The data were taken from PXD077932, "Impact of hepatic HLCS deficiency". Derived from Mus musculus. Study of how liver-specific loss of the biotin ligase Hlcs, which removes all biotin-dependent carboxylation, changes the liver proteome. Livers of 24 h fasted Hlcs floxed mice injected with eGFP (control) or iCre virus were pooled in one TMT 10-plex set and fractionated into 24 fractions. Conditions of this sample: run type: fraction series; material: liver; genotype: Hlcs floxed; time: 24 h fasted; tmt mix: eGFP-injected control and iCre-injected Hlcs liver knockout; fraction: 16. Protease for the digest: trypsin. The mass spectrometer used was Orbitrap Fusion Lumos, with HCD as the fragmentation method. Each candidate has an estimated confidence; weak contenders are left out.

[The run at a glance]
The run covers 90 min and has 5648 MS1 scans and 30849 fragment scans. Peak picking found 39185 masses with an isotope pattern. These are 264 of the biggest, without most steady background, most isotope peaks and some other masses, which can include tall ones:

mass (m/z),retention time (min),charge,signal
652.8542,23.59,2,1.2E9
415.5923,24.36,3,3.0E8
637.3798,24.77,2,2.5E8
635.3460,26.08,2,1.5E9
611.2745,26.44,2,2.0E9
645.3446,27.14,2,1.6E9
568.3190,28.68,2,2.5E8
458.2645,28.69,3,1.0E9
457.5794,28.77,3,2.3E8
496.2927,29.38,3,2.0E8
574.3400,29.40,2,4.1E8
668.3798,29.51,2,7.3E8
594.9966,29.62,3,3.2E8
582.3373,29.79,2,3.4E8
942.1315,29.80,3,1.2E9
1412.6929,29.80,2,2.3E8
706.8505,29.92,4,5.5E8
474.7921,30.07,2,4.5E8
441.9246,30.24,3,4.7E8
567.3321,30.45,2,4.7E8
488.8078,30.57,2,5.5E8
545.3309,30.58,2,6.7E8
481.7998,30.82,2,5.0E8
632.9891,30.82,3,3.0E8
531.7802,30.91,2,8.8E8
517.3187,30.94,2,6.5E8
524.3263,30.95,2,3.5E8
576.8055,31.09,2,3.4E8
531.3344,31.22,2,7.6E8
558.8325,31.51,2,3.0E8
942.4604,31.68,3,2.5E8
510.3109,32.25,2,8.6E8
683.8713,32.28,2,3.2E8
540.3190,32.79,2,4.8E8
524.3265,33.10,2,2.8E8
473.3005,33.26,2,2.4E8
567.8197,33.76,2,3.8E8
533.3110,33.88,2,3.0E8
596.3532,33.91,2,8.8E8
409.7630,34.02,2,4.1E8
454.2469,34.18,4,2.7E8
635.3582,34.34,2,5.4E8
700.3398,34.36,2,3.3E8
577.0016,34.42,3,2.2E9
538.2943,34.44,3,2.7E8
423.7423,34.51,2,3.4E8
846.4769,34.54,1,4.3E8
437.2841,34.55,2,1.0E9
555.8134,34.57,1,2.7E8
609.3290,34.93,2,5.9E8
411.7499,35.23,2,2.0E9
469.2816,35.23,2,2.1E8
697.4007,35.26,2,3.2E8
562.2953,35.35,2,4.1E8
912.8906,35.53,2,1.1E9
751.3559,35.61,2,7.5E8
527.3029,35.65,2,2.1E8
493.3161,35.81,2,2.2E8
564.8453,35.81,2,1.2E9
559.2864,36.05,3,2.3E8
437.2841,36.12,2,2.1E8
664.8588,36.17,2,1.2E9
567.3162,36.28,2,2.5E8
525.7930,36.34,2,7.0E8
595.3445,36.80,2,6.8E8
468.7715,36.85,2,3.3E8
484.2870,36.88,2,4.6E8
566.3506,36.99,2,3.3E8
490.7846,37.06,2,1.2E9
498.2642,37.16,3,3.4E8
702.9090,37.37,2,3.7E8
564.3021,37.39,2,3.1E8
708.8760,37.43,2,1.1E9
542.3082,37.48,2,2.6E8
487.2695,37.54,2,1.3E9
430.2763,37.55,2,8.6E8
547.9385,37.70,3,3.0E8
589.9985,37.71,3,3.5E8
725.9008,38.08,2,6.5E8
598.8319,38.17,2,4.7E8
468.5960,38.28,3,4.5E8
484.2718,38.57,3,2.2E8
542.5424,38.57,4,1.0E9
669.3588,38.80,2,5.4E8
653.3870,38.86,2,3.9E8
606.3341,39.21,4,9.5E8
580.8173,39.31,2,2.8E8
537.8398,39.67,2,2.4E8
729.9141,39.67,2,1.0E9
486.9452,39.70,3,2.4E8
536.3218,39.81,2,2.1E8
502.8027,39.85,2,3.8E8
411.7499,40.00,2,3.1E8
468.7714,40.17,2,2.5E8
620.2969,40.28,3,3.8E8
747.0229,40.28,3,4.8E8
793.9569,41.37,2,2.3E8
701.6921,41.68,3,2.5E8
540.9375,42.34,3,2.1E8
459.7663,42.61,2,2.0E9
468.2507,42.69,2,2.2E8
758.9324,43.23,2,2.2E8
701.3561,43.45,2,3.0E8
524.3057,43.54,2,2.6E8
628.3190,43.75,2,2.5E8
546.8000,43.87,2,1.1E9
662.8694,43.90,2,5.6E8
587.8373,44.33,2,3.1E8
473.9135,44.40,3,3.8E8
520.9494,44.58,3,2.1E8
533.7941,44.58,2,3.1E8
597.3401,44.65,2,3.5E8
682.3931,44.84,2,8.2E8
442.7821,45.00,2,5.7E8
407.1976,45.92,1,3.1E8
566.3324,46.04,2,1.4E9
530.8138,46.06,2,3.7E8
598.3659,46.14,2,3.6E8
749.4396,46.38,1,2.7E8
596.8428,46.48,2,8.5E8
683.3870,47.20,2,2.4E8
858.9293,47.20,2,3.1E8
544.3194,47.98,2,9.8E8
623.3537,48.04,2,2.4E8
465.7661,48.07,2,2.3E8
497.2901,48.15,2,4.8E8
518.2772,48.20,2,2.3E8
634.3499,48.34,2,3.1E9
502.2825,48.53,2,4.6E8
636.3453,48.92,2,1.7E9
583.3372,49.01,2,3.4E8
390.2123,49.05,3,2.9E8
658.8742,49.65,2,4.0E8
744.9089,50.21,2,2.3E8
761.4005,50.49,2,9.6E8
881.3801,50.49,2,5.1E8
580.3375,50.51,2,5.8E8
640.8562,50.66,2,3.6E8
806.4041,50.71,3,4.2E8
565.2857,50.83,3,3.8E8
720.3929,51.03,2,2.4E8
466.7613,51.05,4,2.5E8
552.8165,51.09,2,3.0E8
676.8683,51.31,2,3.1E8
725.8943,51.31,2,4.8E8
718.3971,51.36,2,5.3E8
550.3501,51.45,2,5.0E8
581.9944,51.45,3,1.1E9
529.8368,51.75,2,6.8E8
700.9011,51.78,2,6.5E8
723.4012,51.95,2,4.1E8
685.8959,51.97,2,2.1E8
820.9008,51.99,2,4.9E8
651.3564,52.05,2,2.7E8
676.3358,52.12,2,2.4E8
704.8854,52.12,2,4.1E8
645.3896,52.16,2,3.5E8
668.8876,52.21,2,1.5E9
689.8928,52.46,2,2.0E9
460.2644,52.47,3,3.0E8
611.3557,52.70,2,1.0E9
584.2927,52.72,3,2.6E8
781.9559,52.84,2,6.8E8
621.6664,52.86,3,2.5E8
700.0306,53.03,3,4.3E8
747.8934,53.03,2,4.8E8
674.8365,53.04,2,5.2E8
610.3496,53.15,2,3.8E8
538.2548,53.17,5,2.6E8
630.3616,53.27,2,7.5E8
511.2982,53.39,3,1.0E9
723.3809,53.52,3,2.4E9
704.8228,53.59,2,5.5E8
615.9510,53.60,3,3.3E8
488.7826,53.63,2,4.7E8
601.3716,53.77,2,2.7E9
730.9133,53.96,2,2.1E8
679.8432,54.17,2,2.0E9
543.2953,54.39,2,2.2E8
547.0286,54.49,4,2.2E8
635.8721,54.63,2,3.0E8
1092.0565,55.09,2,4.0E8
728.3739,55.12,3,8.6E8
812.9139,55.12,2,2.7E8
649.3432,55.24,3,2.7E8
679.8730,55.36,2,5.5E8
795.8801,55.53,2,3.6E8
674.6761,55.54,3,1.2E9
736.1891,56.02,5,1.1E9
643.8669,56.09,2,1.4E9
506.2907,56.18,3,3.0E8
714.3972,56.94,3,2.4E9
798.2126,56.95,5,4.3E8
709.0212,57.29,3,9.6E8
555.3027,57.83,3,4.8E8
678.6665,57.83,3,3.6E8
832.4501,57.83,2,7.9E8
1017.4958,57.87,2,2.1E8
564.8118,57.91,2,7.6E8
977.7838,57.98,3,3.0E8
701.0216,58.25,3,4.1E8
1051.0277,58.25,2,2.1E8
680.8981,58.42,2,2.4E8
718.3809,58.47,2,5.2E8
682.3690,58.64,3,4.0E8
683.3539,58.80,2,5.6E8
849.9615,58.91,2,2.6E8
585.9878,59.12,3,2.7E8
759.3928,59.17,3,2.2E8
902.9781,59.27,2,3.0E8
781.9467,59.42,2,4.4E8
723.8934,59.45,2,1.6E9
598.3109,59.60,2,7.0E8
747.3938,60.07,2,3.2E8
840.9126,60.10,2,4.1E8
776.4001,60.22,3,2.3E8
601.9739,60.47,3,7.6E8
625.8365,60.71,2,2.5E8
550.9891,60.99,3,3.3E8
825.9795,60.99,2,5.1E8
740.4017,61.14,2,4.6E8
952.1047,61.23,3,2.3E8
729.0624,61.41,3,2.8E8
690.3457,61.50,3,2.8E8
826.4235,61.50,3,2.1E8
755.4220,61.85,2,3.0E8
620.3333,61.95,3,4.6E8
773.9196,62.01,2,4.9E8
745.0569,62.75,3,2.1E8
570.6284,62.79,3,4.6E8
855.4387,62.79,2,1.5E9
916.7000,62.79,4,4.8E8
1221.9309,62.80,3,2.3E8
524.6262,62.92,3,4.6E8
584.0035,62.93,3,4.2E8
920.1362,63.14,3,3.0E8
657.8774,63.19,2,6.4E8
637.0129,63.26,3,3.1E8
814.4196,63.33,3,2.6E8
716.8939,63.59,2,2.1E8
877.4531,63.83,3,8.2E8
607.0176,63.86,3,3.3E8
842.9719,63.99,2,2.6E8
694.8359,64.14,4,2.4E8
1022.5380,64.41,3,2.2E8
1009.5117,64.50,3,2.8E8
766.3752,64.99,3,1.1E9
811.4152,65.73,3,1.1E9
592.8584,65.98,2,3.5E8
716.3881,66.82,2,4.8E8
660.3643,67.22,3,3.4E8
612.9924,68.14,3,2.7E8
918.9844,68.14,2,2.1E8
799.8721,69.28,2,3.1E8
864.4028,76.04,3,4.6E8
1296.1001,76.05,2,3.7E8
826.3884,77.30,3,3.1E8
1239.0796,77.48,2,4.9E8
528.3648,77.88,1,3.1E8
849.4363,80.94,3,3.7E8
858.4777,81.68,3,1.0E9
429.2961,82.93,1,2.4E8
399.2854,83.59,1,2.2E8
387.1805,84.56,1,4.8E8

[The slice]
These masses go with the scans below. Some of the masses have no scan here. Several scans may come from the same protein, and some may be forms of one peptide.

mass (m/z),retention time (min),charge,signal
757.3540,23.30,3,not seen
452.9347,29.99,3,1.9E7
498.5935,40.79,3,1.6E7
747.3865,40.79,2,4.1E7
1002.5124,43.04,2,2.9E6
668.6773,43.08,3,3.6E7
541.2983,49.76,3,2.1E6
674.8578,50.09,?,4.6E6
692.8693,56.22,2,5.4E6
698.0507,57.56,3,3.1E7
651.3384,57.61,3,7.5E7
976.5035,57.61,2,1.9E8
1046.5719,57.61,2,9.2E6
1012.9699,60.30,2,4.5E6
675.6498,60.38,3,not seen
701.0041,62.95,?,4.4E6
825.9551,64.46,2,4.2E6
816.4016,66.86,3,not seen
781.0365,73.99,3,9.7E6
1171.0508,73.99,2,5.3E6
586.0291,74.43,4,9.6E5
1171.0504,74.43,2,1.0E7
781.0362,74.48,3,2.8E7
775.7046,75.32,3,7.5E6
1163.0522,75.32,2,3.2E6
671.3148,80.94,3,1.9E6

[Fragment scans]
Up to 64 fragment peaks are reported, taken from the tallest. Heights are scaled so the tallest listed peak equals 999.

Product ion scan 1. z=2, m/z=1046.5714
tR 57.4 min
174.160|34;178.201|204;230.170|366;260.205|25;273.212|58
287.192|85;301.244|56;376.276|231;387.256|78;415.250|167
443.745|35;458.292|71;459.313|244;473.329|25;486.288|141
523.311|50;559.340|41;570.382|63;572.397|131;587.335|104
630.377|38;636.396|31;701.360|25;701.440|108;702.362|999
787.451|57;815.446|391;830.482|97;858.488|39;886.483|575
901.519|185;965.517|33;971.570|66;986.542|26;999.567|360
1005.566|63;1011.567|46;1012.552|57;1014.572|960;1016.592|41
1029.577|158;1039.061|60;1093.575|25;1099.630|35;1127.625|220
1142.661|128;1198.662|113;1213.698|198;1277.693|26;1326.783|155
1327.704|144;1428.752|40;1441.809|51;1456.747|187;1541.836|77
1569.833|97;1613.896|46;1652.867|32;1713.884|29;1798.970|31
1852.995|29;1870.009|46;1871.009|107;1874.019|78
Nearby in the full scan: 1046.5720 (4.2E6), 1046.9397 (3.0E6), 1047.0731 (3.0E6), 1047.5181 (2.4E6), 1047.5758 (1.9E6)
Best candidate: (+229.16)-GQATDIAIQAEEIM(+15.99)K(+229.16) - very high, 99%
From: ATP-dependent Clp protease proteolytic subunit, mitochondrial (Clpp, O88696)
Ion assignments: y1 376.276; y2 523.311; y3 636.396; y6 965.517; y7 1093.575; y9 1277.693; b1 287.192; b2 415.250; b3 486.288; b4 587.335; b5 702.362; b6 815.446; b7 886.483; b8 999.567; b9 1127.625; b10 1198.662; b11 1327.704; b12 1456.747; b13 1569.833; y2-CH4SO 459.313; y3-CH4SO 572.397; y4-CH4SO 701.440; y5-CH4SO 830.482; y6-CH4SO 901.519; y7-CH4SO 1029.577; y8-CH4SO 1142.661; y9-CH4SO 1213.698; y10-CH4SO 1326.783; y11-CH4SO 1441.809; y13-CH4SO 1613.896; b14-CH4SO 1652.867; a2 387.256; a3 458.292; a4 559.340; a6 787.451; a7 858.488; a8 971.570; a9 1099.630; a12 1428.752; a13 1541.836; prec-CH4SO^2 1014.572; intact tag 230.170

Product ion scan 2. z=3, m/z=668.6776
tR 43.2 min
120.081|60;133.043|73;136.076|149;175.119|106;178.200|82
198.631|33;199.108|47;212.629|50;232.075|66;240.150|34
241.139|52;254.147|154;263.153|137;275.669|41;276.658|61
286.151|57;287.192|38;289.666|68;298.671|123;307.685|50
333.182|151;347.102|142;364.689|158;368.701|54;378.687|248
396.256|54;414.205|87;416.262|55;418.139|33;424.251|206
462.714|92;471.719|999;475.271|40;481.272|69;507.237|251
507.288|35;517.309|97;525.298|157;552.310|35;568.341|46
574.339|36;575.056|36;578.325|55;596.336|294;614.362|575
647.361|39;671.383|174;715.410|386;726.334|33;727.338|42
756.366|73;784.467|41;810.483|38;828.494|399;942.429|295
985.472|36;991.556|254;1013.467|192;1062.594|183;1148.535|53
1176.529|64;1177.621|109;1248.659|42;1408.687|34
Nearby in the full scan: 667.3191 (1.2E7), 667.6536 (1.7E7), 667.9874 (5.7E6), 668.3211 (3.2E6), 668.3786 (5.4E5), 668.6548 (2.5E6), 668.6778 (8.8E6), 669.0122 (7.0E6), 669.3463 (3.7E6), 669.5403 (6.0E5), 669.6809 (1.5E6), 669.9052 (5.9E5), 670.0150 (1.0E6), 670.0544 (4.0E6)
Best candidate: (+229.16)-GHTAC(+57.02)ADAYLTPTIQR - very high, 99%
From: 5-oxoprolinase (Oplah, Q8K010)
Ion assignments: y1 175.119; y3 416.262; y4 517.309; y5 614.362; y5^2 307.685; y6 715.410; y7 828.494; y8 991.556; y9 1062.594; y10 1177.621; y11 1248.659; y12 1408.687; b1 287.192; b2 424.251; b2^2 212.629; b3 525.298; b3^2 263.153; b4 596.336; b4^2 298.671; b5 756.366; b5^2 378.687; b6^2 414.205; b7 942.429; b7^2 471.719; b8 1013.467; b8^2 507.237; b9 1176.529; y2-NH3 286.151; y7-H2O 810.483; b3-H2O 507.288; b3-H2O^2 254.147; b4-H2O 578.325; b4-H2O^2 289.666; b7-H2O^2 462.714; a2 396.256; a4 568.341; a8 985.472; a9 1148.535; int(TP) 199.108; int(AC(+57.02)) 232.075; int(C(+57.02)AD) 347.102; int(AC(+57.02)AD) 418.139; C(cam) immonium 133.043; Y immonium 136.076

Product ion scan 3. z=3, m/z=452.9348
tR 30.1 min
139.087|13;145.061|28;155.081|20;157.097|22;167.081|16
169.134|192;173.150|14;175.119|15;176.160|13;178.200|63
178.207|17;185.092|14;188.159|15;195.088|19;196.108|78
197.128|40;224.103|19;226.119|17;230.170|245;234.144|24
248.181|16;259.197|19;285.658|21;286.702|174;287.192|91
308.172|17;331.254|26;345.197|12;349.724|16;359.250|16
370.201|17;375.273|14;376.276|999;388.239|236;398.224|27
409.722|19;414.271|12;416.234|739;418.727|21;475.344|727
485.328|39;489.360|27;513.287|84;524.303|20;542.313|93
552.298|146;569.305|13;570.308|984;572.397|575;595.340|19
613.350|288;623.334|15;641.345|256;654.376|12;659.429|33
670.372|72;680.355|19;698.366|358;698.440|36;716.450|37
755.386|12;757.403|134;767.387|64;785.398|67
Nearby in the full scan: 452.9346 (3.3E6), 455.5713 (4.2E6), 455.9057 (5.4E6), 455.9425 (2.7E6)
Best candidate: (+229.16)-GEPGAGSPVK(+229.16) - very high, 99%
From: 5-oxoprolinase (Oplah, Q8K010)
Ion assignments: y1 376.276; y2 475.344; y3 572.397; y3^2 286.702; y4 659.429; y5 716.450; b1 287.192; b2 416.234; b3 513.287; b4 570.308; b5 641.345; b6 698.366; b7 785.398; y1-NH3 359.250; y5-H2O 698.440; y5-H2O^2 349.724; b2-H2O 398.224; b4-H2O 552.298; b5-H2O 623.334; b6-H2O 680.355; b7-H2O 767.387; a1 259.197; a2 388.239; a4 542.313; a5 613.350; a6 670.372; a7 757.403; int(GS) 145.061; int(PG) 155.081; int(SP-CO) 157.097; int(SP-H2O) 167.081; int(PV-CO) 169.134; int(SP) 185.092; int(PV) 197.128; int(PGA) 226.119; intact tag 230.170

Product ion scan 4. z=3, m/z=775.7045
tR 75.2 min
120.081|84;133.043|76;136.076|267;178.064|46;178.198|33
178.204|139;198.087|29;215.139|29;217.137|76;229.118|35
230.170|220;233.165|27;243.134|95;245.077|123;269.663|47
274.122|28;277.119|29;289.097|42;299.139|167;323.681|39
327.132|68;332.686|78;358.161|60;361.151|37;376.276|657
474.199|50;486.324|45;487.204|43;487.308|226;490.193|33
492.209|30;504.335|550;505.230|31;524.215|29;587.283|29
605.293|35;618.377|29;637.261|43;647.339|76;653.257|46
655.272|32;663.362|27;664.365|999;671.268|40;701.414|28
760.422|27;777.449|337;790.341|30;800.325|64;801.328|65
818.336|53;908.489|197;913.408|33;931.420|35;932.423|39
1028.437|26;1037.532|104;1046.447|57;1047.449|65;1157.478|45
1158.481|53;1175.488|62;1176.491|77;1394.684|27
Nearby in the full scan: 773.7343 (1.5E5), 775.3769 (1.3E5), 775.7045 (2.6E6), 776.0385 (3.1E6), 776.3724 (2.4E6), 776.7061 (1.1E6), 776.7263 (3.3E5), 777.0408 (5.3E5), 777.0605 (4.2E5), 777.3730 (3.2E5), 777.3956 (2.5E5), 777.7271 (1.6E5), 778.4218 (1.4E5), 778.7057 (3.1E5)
Best candidate: YYGGTEFIDELEMLC(+57.02)QK(+229.16) - very high, 99%
From: Serine hydroxymethyltransferase, cytosolic (Shmt1, P50431)
Ion assignments: y1 376.276; y2 504.335; y3 664.365; y3^2 332.686; y4 777.449; y5 908.489; y6 1037.532; y9 1394.684; b2 327.132; b6 671.268; b7 818.336; b8 931.420; b9 1046.447; b10 1175.488; y2-H2O 486.324; y2-NH3 487.308; y3-NH3 647.339; y4-NH3 760.422; b5-H2O 524.215; b6-H2O 653.257; b7-H2O 800.325; b8-H2O 913.408; b9-H2O 1028.437; b10-H2O 1157.478; a2 299.139; a7 790.341; int(EL-CO) 215.139; int(ID) 229.118; int(EL) 243.134; int(DE) 245.077; int(LC(+57.02)) 274.122; int(EF) 277.119; int(C(+57.02)Q) 289.097; int(IDE) 358.161; int(DELE) 487.204; int(EFID) 505.230; F immonium 120.081; C(cam) immonium 133.043; Y immonium 136.076; intact tag 230.170; b7-H2O M+1 801.328; b8 M+1 932.423; b9 M+1 1047.449; b10-H2O M+1 1158.481; b10 M+1 1176.491

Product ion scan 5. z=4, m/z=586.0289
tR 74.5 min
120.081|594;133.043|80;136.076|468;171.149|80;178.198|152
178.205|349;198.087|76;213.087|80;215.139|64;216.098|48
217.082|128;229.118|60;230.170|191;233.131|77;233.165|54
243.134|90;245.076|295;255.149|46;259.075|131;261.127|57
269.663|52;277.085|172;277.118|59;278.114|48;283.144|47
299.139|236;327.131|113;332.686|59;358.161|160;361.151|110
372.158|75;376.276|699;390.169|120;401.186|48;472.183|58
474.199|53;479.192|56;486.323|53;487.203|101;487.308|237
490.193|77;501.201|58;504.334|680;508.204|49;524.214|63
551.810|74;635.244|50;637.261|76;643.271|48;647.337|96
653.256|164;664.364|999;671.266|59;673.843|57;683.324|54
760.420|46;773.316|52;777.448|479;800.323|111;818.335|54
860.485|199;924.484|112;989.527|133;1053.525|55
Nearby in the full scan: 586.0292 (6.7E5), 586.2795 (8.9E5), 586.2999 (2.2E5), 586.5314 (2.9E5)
Against scan 4, this peptide measures about 15.99 Da heavier. Recurring here: scan 4's b2, b6, b7, y1, y2, y3, y3^2 and y4. Moved by the same mass: that scan's y5 to 924.484, y6 to 1053.525.
Best candidate: YYGGTEFIDELEM(+15.99)LC(+57.02)QK(+229.16) - very high, 99%
From: Serine hydroxymethyltransferase, cytosolic (Shmt1, P50431)
Ion assignments: y1 376.276; y2 504.334; y3 664.364; y3^2 332.686; y4 777.448; y5 924.484; y6 1053.525; b2 327.131; b6 671.266; b7 818.335; y2-H2O 486.323; y2-NH3 487.308; y3-NH3 647.337; y4-NH3 760.420; y5-CH4SO 860.485; y6-CH4SO 989.527; b5-H2O 524.214; b6-H2O 653.256; b7-H2O 800.323; a2 299.139; a6 643.271; int(GGT-H2O) 198.087; int(EL-CO) 215.139; int(GGT) 216.098; int(DE-CO) 217.082; int(ID) 229.118; int(M(+15.99)L-CO) 233.131; int(EL) 243.134; int(DE) 245.076; int(EM(+15.99)-H2O) 259.075; int(M(+15.99)L) 261.127; int(EM(+15.99)) 277.085; int(EF) 277.118; int(YGG) 278.114; int(IDE) 358.161; int(LEM(+15.99)-H2O) 372.158; int(LEM(+15.99)) 390.169; int(DELE) 487.203; F immonium 120.081; C(cam) immonium 133.043; Y immonium 136.076; intact tag 230.170

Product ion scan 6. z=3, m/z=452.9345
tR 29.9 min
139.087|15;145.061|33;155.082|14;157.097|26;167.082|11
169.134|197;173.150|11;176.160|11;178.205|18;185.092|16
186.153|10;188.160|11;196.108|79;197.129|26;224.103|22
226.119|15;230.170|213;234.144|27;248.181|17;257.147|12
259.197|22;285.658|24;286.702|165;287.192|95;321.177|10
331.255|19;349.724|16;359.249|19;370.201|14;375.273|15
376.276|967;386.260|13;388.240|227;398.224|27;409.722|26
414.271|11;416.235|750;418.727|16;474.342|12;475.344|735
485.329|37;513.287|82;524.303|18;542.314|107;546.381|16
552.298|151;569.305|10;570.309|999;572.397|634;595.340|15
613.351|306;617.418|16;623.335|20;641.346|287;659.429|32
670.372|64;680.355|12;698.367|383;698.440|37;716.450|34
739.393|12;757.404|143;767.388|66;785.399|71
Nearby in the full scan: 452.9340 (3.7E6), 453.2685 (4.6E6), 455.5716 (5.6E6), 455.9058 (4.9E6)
Same precursor as scan 3 and at about the same time. The peaks in common include that scan's b6, b7, y1, y2, y3, y3^2, y4 and y5.
Best candidate: (+229.16)-GEPGAGSPVK(+229.16) - very high, 99%
From: 5-oxoprolinase (Oplah, Q8K010)
Ion assignments: y1 376.276; y2 475.344; y3 572.397; y3^2 286.702; y4 659.429; y5 716.450; b1 287.192; b2 416.235; b3 513.287; b4 570.309; b5 641.346; b6 698.367; b7 785.399; y1-NH3 359.249; y5-H2O 698.440; y5-H2O^2 349.724; b2-H2O 398.224; b4-H2O 552.298; b5-H2O 623.335; b6-H2O 680.355; b7-H2O 767.388; a1 259.197; a2 388.240; a4 542.314; a5 613.351; a6 670.372; a7 757.404; int(GS) 145.061; int(PG) 155.082; int(SP-CO) 157.097; int(SP-H2O) 167.082; int(PV-CO) 169.134; int(SP) 185.092; int(PV) 197.129; int(PGA) 226.119; intact tag 230.170

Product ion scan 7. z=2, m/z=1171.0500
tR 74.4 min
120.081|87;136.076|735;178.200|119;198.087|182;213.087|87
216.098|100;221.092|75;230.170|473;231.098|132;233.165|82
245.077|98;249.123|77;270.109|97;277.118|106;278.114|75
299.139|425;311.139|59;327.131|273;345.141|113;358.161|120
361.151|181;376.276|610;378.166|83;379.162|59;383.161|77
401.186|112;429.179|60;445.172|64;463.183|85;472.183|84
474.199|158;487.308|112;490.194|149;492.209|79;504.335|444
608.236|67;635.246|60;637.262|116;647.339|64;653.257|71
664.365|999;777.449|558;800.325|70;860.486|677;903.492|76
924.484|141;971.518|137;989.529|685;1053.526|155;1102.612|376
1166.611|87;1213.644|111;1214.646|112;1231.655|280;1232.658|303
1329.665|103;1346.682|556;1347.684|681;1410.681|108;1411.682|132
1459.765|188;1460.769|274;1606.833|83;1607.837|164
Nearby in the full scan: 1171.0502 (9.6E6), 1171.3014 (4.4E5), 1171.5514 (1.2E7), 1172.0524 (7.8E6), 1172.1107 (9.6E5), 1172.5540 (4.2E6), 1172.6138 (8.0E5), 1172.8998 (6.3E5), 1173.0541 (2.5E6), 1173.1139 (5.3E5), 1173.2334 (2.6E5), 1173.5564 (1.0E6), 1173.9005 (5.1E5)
Same neutral mass as scan 5, at another charge and at about the same time. The peaks in common include that scan's b2, y1, y2, y3, y4, y5 and y6.
Best candidate: YYGGTEFIDELEM(+15.99)LC(+57.02)QK(+229.16) - very high, 99%
From: Serine hydroxymethyltransferase, cytosolic (Shmt1, P50431)
Ion assignments: y1 376.276; y2 504.335; y3 664.365; y4 777.449; y5 924.484; y6 1053.526; y7 1166.611; y9 1410.681; b2 327.131; y2-NH3 487.308; y3-NH3 647.339; y5-CH4SO 860.486; y6-CH4SO 989.529; y7-CH4SO 1102.612; y8-CH4SO 1231.655; y9-CH4SO 1346.682; y10-CH4SO 1459.765; y11-CH4SO 1606.833; b6-H2O 653.257; b7-H2O 800.325; a2 299.139; int(GGT-H2O) 198.087; int(GGT) 216.098; int(YGG) 278.114; int(GGTE) 345.141; int(IDE) 358.161; int(TEF) 378.166; int(YGGT) 379.162; F immonium 120.081; Y immonium 136.076; intact tag 230.170; y8-CH4SO M+1 1232.658; y9-CH4SO M+1 1347.684; y9 M+1 1411.682; y10-CH4SO M+1 1460.769

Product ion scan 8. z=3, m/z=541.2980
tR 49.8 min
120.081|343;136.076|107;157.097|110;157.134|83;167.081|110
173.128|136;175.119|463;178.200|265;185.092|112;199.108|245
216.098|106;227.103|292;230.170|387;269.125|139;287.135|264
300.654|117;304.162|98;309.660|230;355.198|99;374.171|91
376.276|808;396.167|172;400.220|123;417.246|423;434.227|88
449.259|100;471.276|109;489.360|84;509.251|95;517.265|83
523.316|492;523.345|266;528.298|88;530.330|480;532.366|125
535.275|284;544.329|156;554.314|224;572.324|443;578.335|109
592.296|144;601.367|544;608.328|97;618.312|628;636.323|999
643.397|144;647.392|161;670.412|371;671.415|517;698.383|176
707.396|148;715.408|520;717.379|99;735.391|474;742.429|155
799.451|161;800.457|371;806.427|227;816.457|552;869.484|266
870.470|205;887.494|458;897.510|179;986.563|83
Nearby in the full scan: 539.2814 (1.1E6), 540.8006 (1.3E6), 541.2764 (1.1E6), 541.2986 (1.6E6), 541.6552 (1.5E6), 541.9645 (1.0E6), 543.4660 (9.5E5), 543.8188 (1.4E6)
Best candidate: (+229.16)-M(+15.99)GTTVATNALLER - very high, 99%
From: 5-oxoprolinase (Oplah, Q8K010)
Ion assignments: y1 175.119; y2 304.162; y3 417.246; y4 530.330; y5 601.367; y6 715.408; y7 816.457; y8 887.494; y9 986.563; b2 434.227; b3 535.275; b4 636.323; b5 735.391; b6 806.427; y2-NH3 287.135; y3-NH3 400.220; y6-NH3 698.383; y8-H2O 869.484; y8-NH3 870.470; b3-CH4SO 471.276; b3-H2O 517.265; b4-CH4SO 572.324; b4-H2O 618.312; b5-H2O 717.379; b6-CH4SO 742.429; a4 608.328; a5 707.396; int(TN) 216.098; intact tag 230.170

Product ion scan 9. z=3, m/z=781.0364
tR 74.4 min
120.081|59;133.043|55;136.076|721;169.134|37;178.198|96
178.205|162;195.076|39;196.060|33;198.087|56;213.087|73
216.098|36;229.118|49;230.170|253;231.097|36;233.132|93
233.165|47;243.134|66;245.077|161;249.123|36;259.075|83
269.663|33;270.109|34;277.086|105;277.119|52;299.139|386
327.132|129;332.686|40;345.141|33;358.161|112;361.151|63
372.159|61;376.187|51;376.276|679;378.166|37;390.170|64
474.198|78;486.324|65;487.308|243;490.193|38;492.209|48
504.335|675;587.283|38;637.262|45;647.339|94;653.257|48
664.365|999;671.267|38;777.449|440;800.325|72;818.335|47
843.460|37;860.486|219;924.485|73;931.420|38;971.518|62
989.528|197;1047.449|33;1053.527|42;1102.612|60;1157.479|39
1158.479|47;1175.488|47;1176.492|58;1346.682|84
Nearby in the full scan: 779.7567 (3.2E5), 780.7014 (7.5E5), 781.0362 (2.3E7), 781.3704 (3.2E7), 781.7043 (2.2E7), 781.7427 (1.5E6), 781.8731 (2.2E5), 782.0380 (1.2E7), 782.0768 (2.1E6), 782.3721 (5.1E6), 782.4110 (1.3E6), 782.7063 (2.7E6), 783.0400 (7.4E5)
Same neutral mass as scan 5, at another charge and at about the same time. The peaks in common include that scan's b7, y1, y2, y3, y3^2, y4, y5 and y6.
Best candidate: YYGGTEFIDELEM(+15.99)LC(+57.02)QK(+229.16) - very high, 99%
From: Serine hydroxymethyltransferase, cytosolic (Shmt1, P50431)
Ion assignments: y1 376.276; y2 504.335; y3 664.365; y3^2 332.686; y4 777.449; y5 924.485; y6 1053.527; b2 327.132; b6 671.267; b7 818.335; b8 931.420; b10 1175.488; y2-H2O 486.324; y2-NH3 487.308; y3-NH3 647.339; y5-CH4SO 860.486; y6-CH4SO 989.528; y7-CH4SO 1102.612; y9-CH4SO 1346.682; b6-H2O 653.257; b7-H2O 800.325; b10-H2O 1157.479; a2 299.139; int(GGT-H2O) 198.087; int(TE-H2O) 213.087; int(GGT) 216.098; int(ID) 229.118; int(TE) 231.097; int(EL) 243.134; int(DE) 245.077; int(EF-CO) 249.123; int(EM(+15.99)-H2O) 259.075; int(EM(+15.99)) 277.086; int(EF) 277.119; int(GGTE) 345.141; int(IDE) 358.161; int(LEM(+15.99)-H2O) 372.159; int(FID) 376.187; int(TEF) 378.166; int(LEM(+15.99)) 390.170; F immonium 120.081; C(cam) immonium 133.043; Y immonium 136.076; intact tag 230.170; b10-H2O M+1 1158.479; b10 M+1 1176.492

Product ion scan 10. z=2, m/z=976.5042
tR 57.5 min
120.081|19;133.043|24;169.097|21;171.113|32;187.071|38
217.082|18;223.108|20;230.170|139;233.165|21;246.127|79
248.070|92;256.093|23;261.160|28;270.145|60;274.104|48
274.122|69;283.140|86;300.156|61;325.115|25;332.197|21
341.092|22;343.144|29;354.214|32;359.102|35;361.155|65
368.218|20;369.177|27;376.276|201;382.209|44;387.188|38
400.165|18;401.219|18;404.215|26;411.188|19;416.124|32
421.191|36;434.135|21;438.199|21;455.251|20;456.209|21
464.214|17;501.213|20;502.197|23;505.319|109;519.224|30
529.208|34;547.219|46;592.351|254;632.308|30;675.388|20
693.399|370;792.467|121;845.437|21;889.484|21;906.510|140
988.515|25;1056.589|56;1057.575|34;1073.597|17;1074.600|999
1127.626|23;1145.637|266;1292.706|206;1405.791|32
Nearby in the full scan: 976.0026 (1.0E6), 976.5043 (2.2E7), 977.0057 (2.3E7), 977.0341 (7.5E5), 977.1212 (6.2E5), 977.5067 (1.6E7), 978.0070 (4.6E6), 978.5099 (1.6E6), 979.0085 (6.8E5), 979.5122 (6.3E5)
Best candidate: LGESC(+57.02)IFAPANVTSEK(+229.16) - very high, 99%
From: 3-hydroxyacyl-CoA dehydrogenase type-2 (Hsd17b10, O08756)
Ion assignments: y1 376.276; y2 505.319; y3 592.351; y4 693.399; y5 792.467; y6 906.510; y8 1074.600; y9 1145.637; y10 1292.706; y11 1405.791; b2 171.113; b3 300.156; b4 387.188; b5 547.219; y4-H2O 675.388; y6-NH3 889.484; y8-H2O 1056.589; y8-NH3 1057.575; y9-H2O 1127.626; b4-H2O 369.177; b5-H2O 529.208; a5 519.224; int(AP) 169.097; int(GE) 187.071; int(ES) 217.082; int(IF-CO) 233.165; int(C(+57.02)I-CO) 246.127; int(SC(+57.02)) 248.070; int(GES-H2O) 256.093; int(IF) 261.160; int(GES) 274.104; int(C(+57.02)I) 274.122; int(PAN) 283.140; int(IFA) 332.197; int(SC(+57.02)I-H2O) 343.144; int(SC(+57.02)I) 361.155; int(PANV) 382.209; int(C(+57.02)IF) 421.191; int(GESC(+57.02)) 434.135; F immonium 120.081; C(cam) immonium 133.043; intact tag 230.170

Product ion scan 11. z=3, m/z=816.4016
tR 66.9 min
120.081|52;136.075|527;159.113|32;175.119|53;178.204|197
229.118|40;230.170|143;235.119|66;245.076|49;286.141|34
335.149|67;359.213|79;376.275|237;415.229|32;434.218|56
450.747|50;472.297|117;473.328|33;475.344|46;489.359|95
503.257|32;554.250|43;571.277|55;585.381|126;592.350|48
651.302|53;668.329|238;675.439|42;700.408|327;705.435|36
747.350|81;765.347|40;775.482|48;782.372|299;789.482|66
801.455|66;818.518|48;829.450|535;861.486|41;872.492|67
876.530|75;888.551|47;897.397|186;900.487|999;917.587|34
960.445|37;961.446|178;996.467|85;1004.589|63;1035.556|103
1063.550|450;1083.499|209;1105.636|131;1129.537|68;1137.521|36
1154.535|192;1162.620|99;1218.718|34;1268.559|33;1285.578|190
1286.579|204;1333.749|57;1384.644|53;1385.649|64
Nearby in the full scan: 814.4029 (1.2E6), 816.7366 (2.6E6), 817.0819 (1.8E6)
Best candidate: (+229.16)-EILDEAYVMASVDNPHVC(+57.02)R - very high, 99%
From: Epidermal growth factor receptor (Egfr, Q01279)
Ion assignments: y1 175.119; y2 335.149; y3 434.218; y4 571.277; y4^2 286.141; y5 668.329; y6 782.372; y7 897.397; y8 996.467; y9 1083.499; y10 1154.535; y11 1285.578; y12 1384.644; b1 359.213; b2 472.297; b3 585.381; b4 700.408; b5 829.450; b6 900.487; b7 1063.550; b8 1162.620; y4-NH3 554.250; y5-NH3 651.302; y6-NH3 765.347; y11-NH3 1268.559; a5 801.455; a6 872.492; a7 1035.556; int(LD) 229.118; int(PH) 235.119; int(DE) 245.076; Y immonium 136.075; intact tag 230.170; y11 M+1 1286.579; y12 M+1 1385.649

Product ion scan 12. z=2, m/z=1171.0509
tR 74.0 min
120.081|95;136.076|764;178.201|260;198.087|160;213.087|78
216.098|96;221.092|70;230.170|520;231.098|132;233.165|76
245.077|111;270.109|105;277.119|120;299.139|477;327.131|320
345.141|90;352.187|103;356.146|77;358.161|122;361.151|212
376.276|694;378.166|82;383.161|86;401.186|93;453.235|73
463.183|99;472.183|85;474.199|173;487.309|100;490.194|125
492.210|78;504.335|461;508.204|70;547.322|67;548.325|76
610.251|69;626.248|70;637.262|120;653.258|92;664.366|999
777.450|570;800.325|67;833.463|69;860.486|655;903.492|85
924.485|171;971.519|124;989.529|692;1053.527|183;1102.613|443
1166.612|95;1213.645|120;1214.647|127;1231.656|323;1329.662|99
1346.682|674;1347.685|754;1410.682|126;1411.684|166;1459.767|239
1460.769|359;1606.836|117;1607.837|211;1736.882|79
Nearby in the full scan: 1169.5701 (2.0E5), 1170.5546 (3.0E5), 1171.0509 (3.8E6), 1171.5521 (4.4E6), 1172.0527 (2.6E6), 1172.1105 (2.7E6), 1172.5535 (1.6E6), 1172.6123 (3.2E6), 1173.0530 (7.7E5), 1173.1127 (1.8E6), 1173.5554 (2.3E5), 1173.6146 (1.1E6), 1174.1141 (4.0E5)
Same neutral mass as scan 9, at another charge and at about the same time. Recurring here: that scan's b2, y1, y2, y3, y4, y5 and y6.
Best candidate: YYGGTEFIDELEM(+15.99)LC(+57.02)QK(+229.16) - very high, 99%
From: Serine hydroxymethyltransferase, cytosolic (Shmt1, P50431)
Ion assignments: y1 376.276; y2 504.335; y3 664.366; y4 777.450; y5 924.485; y6 1053.527; y7 1166.612; y9 1410.682; b2 327.131; y2-NH3 487.309; y5-CH4SO 860.486; y6-CH4SO 989.529; y7-CH4SO 1102.613; y8-CH4SO 1231.656; y9-CH4SO 1346.682; y10-CH4SO 1459.767; y11-CH4SO 1606.836; b6-H2O 653.258; b7-H2O 800.325; a2 299.139; int(GGT-H2O) 198.087; int(GGT) 216.098; int(GGTE) 345.141; int(IDE) 358.161; int(TEF) 378.166; F immonium 120.081; Y immonium 136.076; intact tag 230.170; y9-CH4SO M+1 1347.685; y9 M+1 1411.684; y10-CH4SO M+1 1460.769; y11-CH4SO M+1 1607.837

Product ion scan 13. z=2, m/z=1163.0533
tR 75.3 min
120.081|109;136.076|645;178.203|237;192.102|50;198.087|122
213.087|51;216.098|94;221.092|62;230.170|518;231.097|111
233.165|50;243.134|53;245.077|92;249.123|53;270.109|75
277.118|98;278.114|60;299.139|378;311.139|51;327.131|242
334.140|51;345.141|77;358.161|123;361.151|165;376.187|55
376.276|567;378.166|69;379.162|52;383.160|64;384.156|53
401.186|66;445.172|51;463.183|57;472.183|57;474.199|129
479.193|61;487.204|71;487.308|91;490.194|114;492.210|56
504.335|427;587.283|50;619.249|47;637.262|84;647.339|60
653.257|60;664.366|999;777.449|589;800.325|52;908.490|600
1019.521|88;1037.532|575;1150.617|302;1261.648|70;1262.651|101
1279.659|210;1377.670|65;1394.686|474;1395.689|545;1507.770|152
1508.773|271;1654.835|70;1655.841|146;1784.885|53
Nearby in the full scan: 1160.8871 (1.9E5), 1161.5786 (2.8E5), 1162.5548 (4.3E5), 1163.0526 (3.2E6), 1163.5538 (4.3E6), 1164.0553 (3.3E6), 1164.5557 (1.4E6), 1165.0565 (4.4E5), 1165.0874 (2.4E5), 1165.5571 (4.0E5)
Same neutral mass as scan 4, in a different charge state and at about the same time. Shared peaks include scan 4's b2, y1, y2, y3, y4, y5, y6 and y9.
Best candidate: YYGGTEFIDELEMLC(+57.02)QK(+229.16) - very high, 99%
From: Serine hydroxymethyltransferase, cytosolic (Shmt1, P50431)
Ion assignments: y1 376.276; y2 504.335; y3 664.366; y4 777.449; y5 908.490; y6 1037.532; y7 1150.617; y8 1279.659; y9 1394.686; y10 1507.770; y11 1654.835; b2 327.131; b3 384.156; y2-NH3 487.308; y3-NH3 647.339; y6-H2O 1019.521; y8-H2O 1261.648; y9-NH3 1377.670; b6-H2O 653.257; b7-H2O 800.325; a2 299.139; int(GGT-H2O) 198.087; int(TE-H2O) 213.087; int(GGT) 216.098; int(YG) 221.092; int(TE) 231.097; int(EL) 243.134; int(DE) 245.077; int(EF-CO) 249.123; int(EF) 277.118; int(YGG) 278.114; int(GGTE) 345.141; int(IDE) 358.161; int(FID) 376.187; int(TEF) 378.166; int(YGGT) 379.162; int(DELE) 487.204; F immonium 120.081; Y immonium 136.076; intact tag 230.170; y8-H2O M+1 1262.651; y9 M+1 1395.689; y10 M+1 1508.773

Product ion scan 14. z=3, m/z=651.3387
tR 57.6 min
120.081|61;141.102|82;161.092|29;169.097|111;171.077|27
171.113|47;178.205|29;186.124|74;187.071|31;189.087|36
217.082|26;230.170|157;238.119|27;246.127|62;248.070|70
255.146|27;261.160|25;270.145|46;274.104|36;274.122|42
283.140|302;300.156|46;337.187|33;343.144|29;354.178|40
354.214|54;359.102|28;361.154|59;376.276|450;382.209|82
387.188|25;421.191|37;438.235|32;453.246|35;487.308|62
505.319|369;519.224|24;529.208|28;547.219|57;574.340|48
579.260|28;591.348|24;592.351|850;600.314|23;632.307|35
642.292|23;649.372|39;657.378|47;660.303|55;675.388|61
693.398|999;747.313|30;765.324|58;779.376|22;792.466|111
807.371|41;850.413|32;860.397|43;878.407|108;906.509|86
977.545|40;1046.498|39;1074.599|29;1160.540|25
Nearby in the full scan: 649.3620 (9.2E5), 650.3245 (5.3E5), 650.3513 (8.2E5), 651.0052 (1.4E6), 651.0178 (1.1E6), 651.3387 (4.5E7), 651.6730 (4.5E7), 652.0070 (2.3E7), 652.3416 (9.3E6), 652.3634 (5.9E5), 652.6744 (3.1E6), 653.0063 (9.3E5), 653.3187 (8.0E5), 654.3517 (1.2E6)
Same neutral mass as scan 10, at another charge and at about the same time. The peaks in common include scan 10's b5, y1, y2, y3, y4, y5, y6 and y8.
Best candidate: LGESC(+57.02)IFAPANVTSEK(+229.16) - very high, 99%
From: 3-hydroxyacyl-CoA dehydrogenase type-2 (Hsd17b10, O08756)
Ion assignments: y1 376.276; y2 505.319; y3 592.351; y4 693.398; y5 792.466; y6 906.509; y7 977.545; y8 1074.599; b2 171.113; b3 300.156; b4 387.188; b5 547.219; b6 660.303; b7 807.371; b8 878.407; b10 1046.498; b11 1160.540; y2-H2O 487.308; y3-H2O 574.340; y4-H2O 675.388; b5-H2O 529.208; b6-H2O 642.292; b8-H2O 860.397; a5 519.224; a6 632.307; a7 779.376; a8 850.413; int(AP-CO) 141.102; int(TS-CO) 161.092; int(AP) 169.097; int(TS-H2O) 171.077; int(GE) 187.071; int(TS) 189.087; int(ES) 217.082; int(C(+57.02)I-CO) 246.127; int(SC(+57.02)) 248.070; int(IF) 261.160; int(GES) 274.104; int(C(+57.02)I) 274.122; int(PAN) 283.140; int(SC(+57.02)I-H2O) 343.144; int(APAN) 354.178; int(SC(+57.02)I) 361.154; int(PANV) 382.209; int(C(+57.02)IF) 421.191; F immonium 120.081; intact tag 230.170

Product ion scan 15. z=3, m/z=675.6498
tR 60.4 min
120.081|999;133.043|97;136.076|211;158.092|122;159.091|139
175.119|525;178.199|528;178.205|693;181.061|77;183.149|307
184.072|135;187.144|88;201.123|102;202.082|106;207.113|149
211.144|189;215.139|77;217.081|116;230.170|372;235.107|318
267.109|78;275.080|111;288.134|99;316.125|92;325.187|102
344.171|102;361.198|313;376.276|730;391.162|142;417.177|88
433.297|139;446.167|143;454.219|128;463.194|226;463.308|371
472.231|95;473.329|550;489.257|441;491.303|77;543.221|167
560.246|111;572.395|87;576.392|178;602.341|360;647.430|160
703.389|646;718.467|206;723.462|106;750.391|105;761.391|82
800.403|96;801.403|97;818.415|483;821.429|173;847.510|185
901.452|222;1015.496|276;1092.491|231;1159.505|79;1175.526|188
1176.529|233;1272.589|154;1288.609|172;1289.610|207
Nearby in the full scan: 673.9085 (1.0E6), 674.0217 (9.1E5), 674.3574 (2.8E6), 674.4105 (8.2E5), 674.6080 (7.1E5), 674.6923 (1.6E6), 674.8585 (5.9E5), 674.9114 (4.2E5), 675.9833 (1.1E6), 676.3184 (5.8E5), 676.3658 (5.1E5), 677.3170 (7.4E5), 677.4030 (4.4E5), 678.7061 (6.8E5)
Best candidate: FSNNPILC(+57.02)NM(+15.99)DTIQWR - very high, 99%
From: Epidermal growth factor receptor (Egfr, Q01279)
Ion assignments: y1 175.119; y2 361.198; y3 489.257; y4 602.341; y5 703.389; y6 818.415; b2 235.107; b4 463.194; b5 560.246; y1-NH3 158.092; y2-NH3 344.171; y3-NH3 472.231; y6-H2O 800.403; y7-CH4SO 901.452; y8-CH4SO 1015.496; y9-CH4SO 1175.526; y10-CH4SO 1288.609; b4-NH3 446.167; b5-NH3 543.221; a2 207.113; int(SNN) 316.125; int(NPI) 325.187; F immonium 120.081; C(cam) immonium 133.043; W immonium 159.091; y6-H2O M+1 801.403; y9-CH4SO M+1 1176.529; y10-CH4SO M+1 1289.610

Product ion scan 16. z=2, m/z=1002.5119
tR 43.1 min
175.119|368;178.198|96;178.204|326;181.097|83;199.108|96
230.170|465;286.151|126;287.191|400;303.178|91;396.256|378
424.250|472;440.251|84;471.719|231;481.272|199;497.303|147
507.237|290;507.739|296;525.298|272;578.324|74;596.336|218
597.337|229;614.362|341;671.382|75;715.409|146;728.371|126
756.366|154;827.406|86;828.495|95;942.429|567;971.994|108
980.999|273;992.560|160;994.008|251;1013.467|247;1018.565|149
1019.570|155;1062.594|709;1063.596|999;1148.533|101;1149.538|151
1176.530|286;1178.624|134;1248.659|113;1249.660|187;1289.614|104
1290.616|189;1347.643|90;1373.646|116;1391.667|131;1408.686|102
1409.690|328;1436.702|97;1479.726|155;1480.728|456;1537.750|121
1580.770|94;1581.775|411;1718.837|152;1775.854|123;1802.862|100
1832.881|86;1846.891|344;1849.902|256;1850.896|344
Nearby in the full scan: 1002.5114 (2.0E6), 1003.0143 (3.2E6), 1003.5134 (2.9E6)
The same neutral mass as scan 2, at another charge and at about the same time. The peaks in common include that scan's b9, y1, y5, y6, y7, y9, y11 and y12.
Best candidate: (+229.16)-GHTAC(+57.02)ADAYLTPTIQR - very high, 99%
From: 5-oxoprolinase (Oplah, Q8K010)
Ion assignments: y1 175.119; y2 303.178; y5 614.362; y6 715.409; y7 828.495; y9 1062.594; y11 1248.659; y12 1408.686; y13 1479.726; y14 1580.770; b1 287.191; b2 424.250; b3 525.298; b4 596.336; b5 756.366; b6 827.406; b7 942.429; b8 1013.467; b8^2 507.237; b9 1176.530; b10 1289.614; y2-NH3 286.151; y5-NH3 597.337; y12-NH3 1391.667; b4-H2O 578.324; a2 396.256; a3 497.303; a5 728.371; a9 1148.533; prec-NH3^2 994.008; int(TP-H2O) 181.097; int(TP) 199.108; int(PTIQ) 440.251; intact tag 230.170; b8^2 M+1 507.739

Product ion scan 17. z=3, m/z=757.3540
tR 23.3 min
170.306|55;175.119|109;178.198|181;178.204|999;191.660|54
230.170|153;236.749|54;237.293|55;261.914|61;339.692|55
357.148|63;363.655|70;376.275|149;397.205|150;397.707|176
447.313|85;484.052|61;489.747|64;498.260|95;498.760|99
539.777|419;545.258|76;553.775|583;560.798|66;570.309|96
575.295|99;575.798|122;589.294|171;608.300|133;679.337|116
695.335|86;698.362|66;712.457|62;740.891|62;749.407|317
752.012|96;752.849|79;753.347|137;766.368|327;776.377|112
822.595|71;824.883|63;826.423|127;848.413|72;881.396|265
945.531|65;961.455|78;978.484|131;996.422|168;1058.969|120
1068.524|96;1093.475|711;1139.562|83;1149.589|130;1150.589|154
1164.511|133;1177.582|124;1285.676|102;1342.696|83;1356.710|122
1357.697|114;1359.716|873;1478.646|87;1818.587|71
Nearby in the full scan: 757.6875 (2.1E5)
Best candidate: (+229.16)-YREDANQAPDDSASTTGSR - very high, 99%
From: Zinc finger and BTB domain-containing protein 1 (Zbtb1, Q91VL9)
Ion assignments: y1 175.119; y6 608.300; y7 679.337; y8 766.368; y9 881.396; y10 996.422; y11 1093.475; y12 1164.511; b3^2 339.692; b4^2 397.205; b6 978.484; b6^2 489.747; b7^2 553.775; b8 1177.582; b8^2 589.294; b10^2 695.335; b11^2 752.849; b4-NH3 776.377; b6-NH3 961.455; b7-NH3^2 545.258; a8 1149.589; intact tag 230.170; b11^2 M+1 753.347; a8 M+1 1150.589

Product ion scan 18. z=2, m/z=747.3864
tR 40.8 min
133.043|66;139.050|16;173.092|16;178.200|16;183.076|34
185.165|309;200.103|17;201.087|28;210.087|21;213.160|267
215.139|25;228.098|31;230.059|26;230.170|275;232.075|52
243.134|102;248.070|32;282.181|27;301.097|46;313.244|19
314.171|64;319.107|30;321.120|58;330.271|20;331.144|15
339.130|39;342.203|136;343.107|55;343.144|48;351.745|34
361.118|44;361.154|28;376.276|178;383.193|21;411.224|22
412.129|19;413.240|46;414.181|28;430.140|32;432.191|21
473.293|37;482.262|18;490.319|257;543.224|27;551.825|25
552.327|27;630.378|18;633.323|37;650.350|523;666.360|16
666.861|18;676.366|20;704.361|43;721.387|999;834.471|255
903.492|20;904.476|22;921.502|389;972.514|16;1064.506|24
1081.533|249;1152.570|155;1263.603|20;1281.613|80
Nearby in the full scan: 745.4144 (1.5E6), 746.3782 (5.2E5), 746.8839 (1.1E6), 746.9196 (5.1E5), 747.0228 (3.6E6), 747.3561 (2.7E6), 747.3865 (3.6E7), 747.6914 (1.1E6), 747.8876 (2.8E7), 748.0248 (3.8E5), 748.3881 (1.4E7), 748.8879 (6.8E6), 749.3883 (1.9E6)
Best candidate: VLEAC(+57.02)SIAC(+57.02)NK(+229.16) - very high, 99%
From: Serine hydroxymethyltransferase, cytosolic (Shmt1, P50431)
Ion assignments: y1 376.276; y2 490.319; y3 650.350; y4 721.387; y5 834.471; y6 921.502; y7 1081.533; y8 1152.570; y9 1281.613; b2 213.160; b3 342.203; b4 413.240; y2-NH3 473.293; y3-NH3 633.323; y4-NH3 704.361; y6-H2O 903.492; y6-NH3 904.476; y7-NH3 1064.506; y9-H2O 1263.603; a2 185.165; int(EA-CO) 173.092; int(EA-H2O) 183.076; int(EA) 201.087; int(LE-CO) 215.139; int(C(+57.02)S-H2O) 230.059; int(AC(+57.02)) 232.075; int(LE) 243.134; int(C(+57.02)S) 248.070; int(AC(+57.02)S-H2O) 301.097; int(LEA) 314.171; int(AC(+57.02)S) 319.107; int(EAC(+57.02)-H2O) 343.107; int(C(+57.02)SI-H2O) 343.144; int(EAC(+57.02)) 361.118; int(C(+57.02)SI) 361.154; int(AC(+57.02)SI) 432.191; C(cam) immonium 133.043; intact tag 230.170

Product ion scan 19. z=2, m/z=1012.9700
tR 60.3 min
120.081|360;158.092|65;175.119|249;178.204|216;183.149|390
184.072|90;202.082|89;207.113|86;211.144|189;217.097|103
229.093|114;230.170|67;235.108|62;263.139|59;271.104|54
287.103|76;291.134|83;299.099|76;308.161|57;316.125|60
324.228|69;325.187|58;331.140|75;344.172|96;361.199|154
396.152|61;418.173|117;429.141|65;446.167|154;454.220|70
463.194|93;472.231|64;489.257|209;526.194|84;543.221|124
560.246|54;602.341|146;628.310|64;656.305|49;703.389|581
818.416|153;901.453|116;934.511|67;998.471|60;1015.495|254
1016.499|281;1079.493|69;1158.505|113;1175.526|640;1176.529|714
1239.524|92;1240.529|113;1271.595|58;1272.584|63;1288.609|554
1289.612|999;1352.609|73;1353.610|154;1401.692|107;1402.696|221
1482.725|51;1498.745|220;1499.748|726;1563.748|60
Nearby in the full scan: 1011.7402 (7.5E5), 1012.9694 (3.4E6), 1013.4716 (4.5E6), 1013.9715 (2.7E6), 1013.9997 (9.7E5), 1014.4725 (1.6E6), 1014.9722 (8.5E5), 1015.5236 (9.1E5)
The same neutral mass as scan 15, at another charge and at about the same time. Recurring here: scan 15's b4, b5, y1, y2, y3, y4, y5 and y6.
Best candidate: FSNNPILC(+57.02)NM(+15.99)DTIQWR - very high, 99%
From: Epidermal growth factor receptor (Egfr, Q01279)
Ion assignments: y1 175.119; y2 361.199; y3 489.257; y4 602.341; y5 703.389; y6 818.416; y8 1079.493; y9 1239.524; y10 1352.609; b2 235.108; b4 463.194; b5 560.246; y1-NH3 158.092; y2-NH3 344.172; y3-NH3 472.231; y7-CH4SO 901.453; y8-CH4SO 1015.495; y9-CH4SO 1175.526; y10-CH4SO 1288.609; y11-CH4SO 1401.692; y12-CH4SO 1498.745; b2-H2O 217.097; b3-H2O 331.140; b4-NH3 446.167; b5-NH3 543.221; b6-NH3 656.305; a2 207.113; int(SNN) 316.125; int(PIL) 324.228; int(NPI) 325.187; F immonium 120.081; y8-CH4SO M+1 1016.499; y9-CH4SO M+1 1176.529; y9 M+1 1240.529

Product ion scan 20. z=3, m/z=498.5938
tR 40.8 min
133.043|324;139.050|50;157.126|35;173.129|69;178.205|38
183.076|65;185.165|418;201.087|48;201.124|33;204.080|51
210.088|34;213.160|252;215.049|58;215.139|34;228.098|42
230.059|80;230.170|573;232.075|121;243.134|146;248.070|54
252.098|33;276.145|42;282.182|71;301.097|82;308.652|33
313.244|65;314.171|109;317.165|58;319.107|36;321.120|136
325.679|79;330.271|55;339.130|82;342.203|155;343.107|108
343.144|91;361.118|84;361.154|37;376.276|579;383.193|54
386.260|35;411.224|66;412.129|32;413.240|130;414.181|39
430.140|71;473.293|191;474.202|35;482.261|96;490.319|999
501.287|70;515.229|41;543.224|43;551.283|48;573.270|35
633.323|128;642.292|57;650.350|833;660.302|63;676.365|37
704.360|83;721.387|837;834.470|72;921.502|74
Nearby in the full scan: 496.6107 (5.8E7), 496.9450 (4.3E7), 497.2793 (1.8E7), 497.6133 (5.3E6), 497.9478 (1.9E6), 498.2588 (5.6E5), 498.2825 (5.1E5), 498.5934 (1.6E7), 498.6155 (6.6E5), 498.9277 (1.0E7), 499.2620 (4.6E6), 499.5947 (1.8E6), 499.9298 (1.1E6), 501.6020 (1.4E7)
Same neutral mass as scan 18, in a different charge state and at about the same time. Shared peaks include scan 18's b3, b4, y1, y2, y3, y4, y5 and y6.
Best candidate: VLEAC(+57.02)SIAC(+57.02)NK(+229.16) - very high, 99%
From: Serine hydroxymethyltransferase, cytosolic (Shmt1, P50431)
Ion assignments: y1 376.276; y2 490.319; y3 650.350; y3^2 325.679; y4 721.387; y5 834.470; y6 921.502; b2 213.160; b3 342.203; b4 413.240; b5 573.270; b6 660.302; y2-NH3 473.293; y3-NH3 633.323; y3-NH3^2 317.165; y4-NH3 704.360; b6-H2O 642.292; a2 185.165; int(SI-CO) 173.129; int(EA-H2O) 183.076; int(EA) 201.087; int(SI) 201.124; int(AC(+57.02)-CO) 204.080; int(LE-CO) 215.139; int(C(+57.02)S-H2O) 230.059; int(AC(+57.02)) 232.075; int(LE) 243.134; int(C(+57.02)S) 248.070; int(AC(+57.02)S-H2O) 301.097; int(LEA) 314.171; int(AC(+57.02)S) 319.107; int(EAC(+57.02)-H2O) 343.107; int(C(+57.02)SI-H2O) 343.144; int(EAC(+57.02)) 361.118; int(C(+57.02)SI) 361.154; int(LEAC(+57.02)) 474.202; C(cam) immonium 133.043; intact tag 230.170

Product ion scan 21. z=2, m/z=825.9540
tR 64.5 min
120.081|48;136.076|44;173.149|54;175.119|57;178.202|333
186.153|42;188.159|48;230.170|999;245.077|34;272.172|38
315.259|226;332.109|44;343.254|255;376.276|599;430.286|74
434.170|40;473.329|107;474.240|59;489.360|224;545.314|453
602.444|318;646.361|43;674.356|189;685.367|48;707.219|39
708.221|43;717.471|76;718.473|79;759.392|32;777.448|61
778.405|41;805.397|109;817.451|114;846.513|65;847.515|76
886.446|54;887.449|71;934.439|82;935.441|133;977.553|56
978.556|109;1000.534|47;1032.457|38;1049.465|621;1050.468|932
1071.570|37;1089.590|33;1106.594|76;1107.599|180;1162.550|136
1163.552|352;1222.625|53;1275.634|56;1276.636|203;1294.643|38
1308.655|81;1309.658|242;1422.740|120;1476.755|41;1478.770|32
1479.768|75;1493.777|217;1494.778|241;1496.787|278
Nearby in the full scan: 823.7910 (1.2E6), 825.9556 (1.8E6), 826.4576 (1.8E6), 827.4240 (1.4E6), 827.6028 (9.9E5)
Best candidate: (+229.16)-ISDEMEDIIK(+229.16) - very high, 99%
From: Gamma-glutamylcyclotransferase (Ggct, Q9D7X8)
Ion assignments: y1 376.276; y2 489.360; y3 602.444; y4 717.471; y5 846.513; y6 977.553; y7 1106.594; y9 1308.655; b1 343.254; b2 430.286; b3 545.314; b4 674.356; b5 805.397; b6 934.439; b7 1049.465; b8 1162.550; b9 1275.634; a1 315.259; a4 646.361; int(SDE) 332.109; intact tag 230.170

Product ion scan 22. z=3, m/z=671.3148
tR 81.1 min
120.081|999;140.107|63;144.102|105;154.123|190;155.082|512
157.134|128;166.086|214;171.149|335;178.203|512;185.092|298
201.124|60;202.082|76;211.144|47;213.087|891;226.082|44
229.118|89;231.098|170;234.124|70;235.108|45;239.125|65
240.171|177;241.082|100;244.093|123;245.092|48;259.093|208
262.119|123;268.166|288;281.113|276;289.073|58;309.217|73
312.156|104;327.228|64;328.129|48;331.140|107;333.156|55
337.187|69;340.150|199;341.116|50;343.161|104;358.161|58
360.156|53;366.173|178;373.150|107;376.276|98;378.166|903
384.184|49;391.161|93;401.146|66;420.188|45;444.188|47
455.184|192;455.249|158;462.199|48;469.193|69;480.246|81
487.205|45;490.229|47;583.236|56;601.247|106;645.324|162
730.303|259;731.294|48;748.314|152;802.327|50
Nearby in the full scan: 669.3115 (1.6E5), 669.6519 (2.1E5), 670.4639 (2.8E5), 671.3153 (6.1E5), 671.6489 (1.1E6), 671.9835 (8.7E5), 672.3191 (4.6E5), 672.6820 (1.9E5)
Best candidate: EEVENFASNFSLPGLPDF - very high, 99%
From: Serine hydroxymethyltransferase, cytosolic (Shmt1, P50431)
Ion assignments: y1 166.086; y2 281.113; y3 378.166; y6 645.324; b2 259.093; b3 358.161; b4 487.205; b5 601.247; b6 748.314; y3-H2O 360.156; b2-H2O 241.082; b3-H2O 340.150; b4-H2O 469.193; b5-H2O 583.236; b6-H2O 730.303; b6-NH3 731.294; b7-NH3 802.327; a2 231.098; int(LPG) 268.166; int(NFA) 333.156; int(VEN) 343.161; int(ENF-H2O) 373.150; int(ENF) 391.161; int(NFAS) 420.188; int(ENFA) 462.199; int(PGLPD) 480.246; int(VENF) 490.229; F immonium 120.081

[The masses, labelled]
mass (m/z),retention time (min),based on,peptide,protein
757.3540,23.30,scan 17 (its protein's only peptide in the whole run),(+229.16)-YREDANQAPDDSASTTGSR,Zbtb1 (rests on one peptide)
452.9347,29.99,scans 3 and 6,(+229.16)-GEPGAGSPVK(+229.16),Oplah
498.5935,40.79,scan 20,VLEAC(+57.02)SIAC(+57.02)NK(+229.16),Shmt1
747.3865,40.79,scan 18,VLEAC(+57.02)SIAC(+57.02)NK(+229.16),Shmt1
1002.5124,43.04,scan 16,(+229.16)-GHTAC(+57.02)ADAYLTPTIQR,Oplah
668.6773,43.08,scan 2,(+229.16)-GHTAC(+57.02)ADAYLTPTIQR,Oplah
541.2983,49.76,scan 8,(+229.16)-M(+15.99)GTTVATNALLER,Oplah
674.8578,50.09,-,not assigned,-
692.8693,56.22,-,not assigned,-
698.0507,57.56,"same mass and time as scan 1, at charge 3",(+229.16)-GQATDIAIQAEEIM(+15.99)K(+229.16),Clpp
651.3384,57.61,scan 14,LGESC(+57.02)IFAPANVTSEK(+229.16),Hsd17b10
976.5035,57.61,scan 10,LGESC(+57.02)IFAPANVTSEK(+229.16),Hsd17b10
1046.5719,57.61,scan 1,(+229.16)-GQATDIAIQAEEIM(+15.99)K(+229.16),Clpp
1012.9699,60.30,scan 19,FSNNPILC(+57.02)NM(+15.99)DTIQWR,Egfr
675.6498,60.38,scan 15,FSNNPILC(+57.02)NM(+15.99)DTIQWR,Egfr
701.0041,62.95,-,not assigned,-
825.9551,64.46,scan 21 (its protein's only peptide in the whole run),(+229.16)-ISDEMEDIIK(+229.16),Ggct (rests on one peptide)
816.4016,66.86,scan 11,(+229.16)-EILDEAYVMASVDNPHVC(+57.02)R,Egfr
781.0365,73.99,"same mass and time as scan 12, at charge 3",YYGGTEFIDELEM(+15.99)LC(+57.02)QK(+229.16),Shmt1
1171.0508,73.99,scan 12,YYGGTEFIDELEM(+15.99)LC(+57.02)QK(+229.16),Shmt1
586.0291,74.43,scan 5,YYGGTEFIDELEM(+15.99)LC(+57.02)QK(+229.16),Shmt1
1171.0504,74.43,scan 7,YYGGTEFIDELEM(+15.99)LC(+57.02)QK(+229.16),Shmt1
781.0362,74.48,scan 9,YYGGTEFIDELEM(+15.99)LC(+57.02)QK(+229.16),Shmt1
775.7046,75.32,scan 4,YYGGTEFIDELEMLC(+57.02)QK(+229.16),Shmt1
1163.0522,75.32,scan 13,YYGGTEFIDELEMLC(+57.02)QK(+229.16),Shmt1
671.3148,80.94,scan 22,EEVENFASNFSLPGLPDF,Shmt1

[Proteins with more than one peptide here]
- Scans 2, 3, 6, 8 and 16: 3 peptides of 5-oxoprolinase (Oplah, Q8K010). These scans cover residues 79-91, 145-154 and 232-247 of its 1288 residues.
- Scans 4, 5, 7, 9, 12, 13, 18, 20 and 22: 3 peptides of Serine hydroxymethyltransferase, cytosolic (Shmt1, P50431). These scans cover residues 76-92, 370-380 and 461-478 of its 478 residues.
- Scans 11, 15 and 19: 2 peptides of Epidermal growth factor receptor (Egfr, Q01279). These scans cover residues 150-165 and 760-778 of its 1210 residues.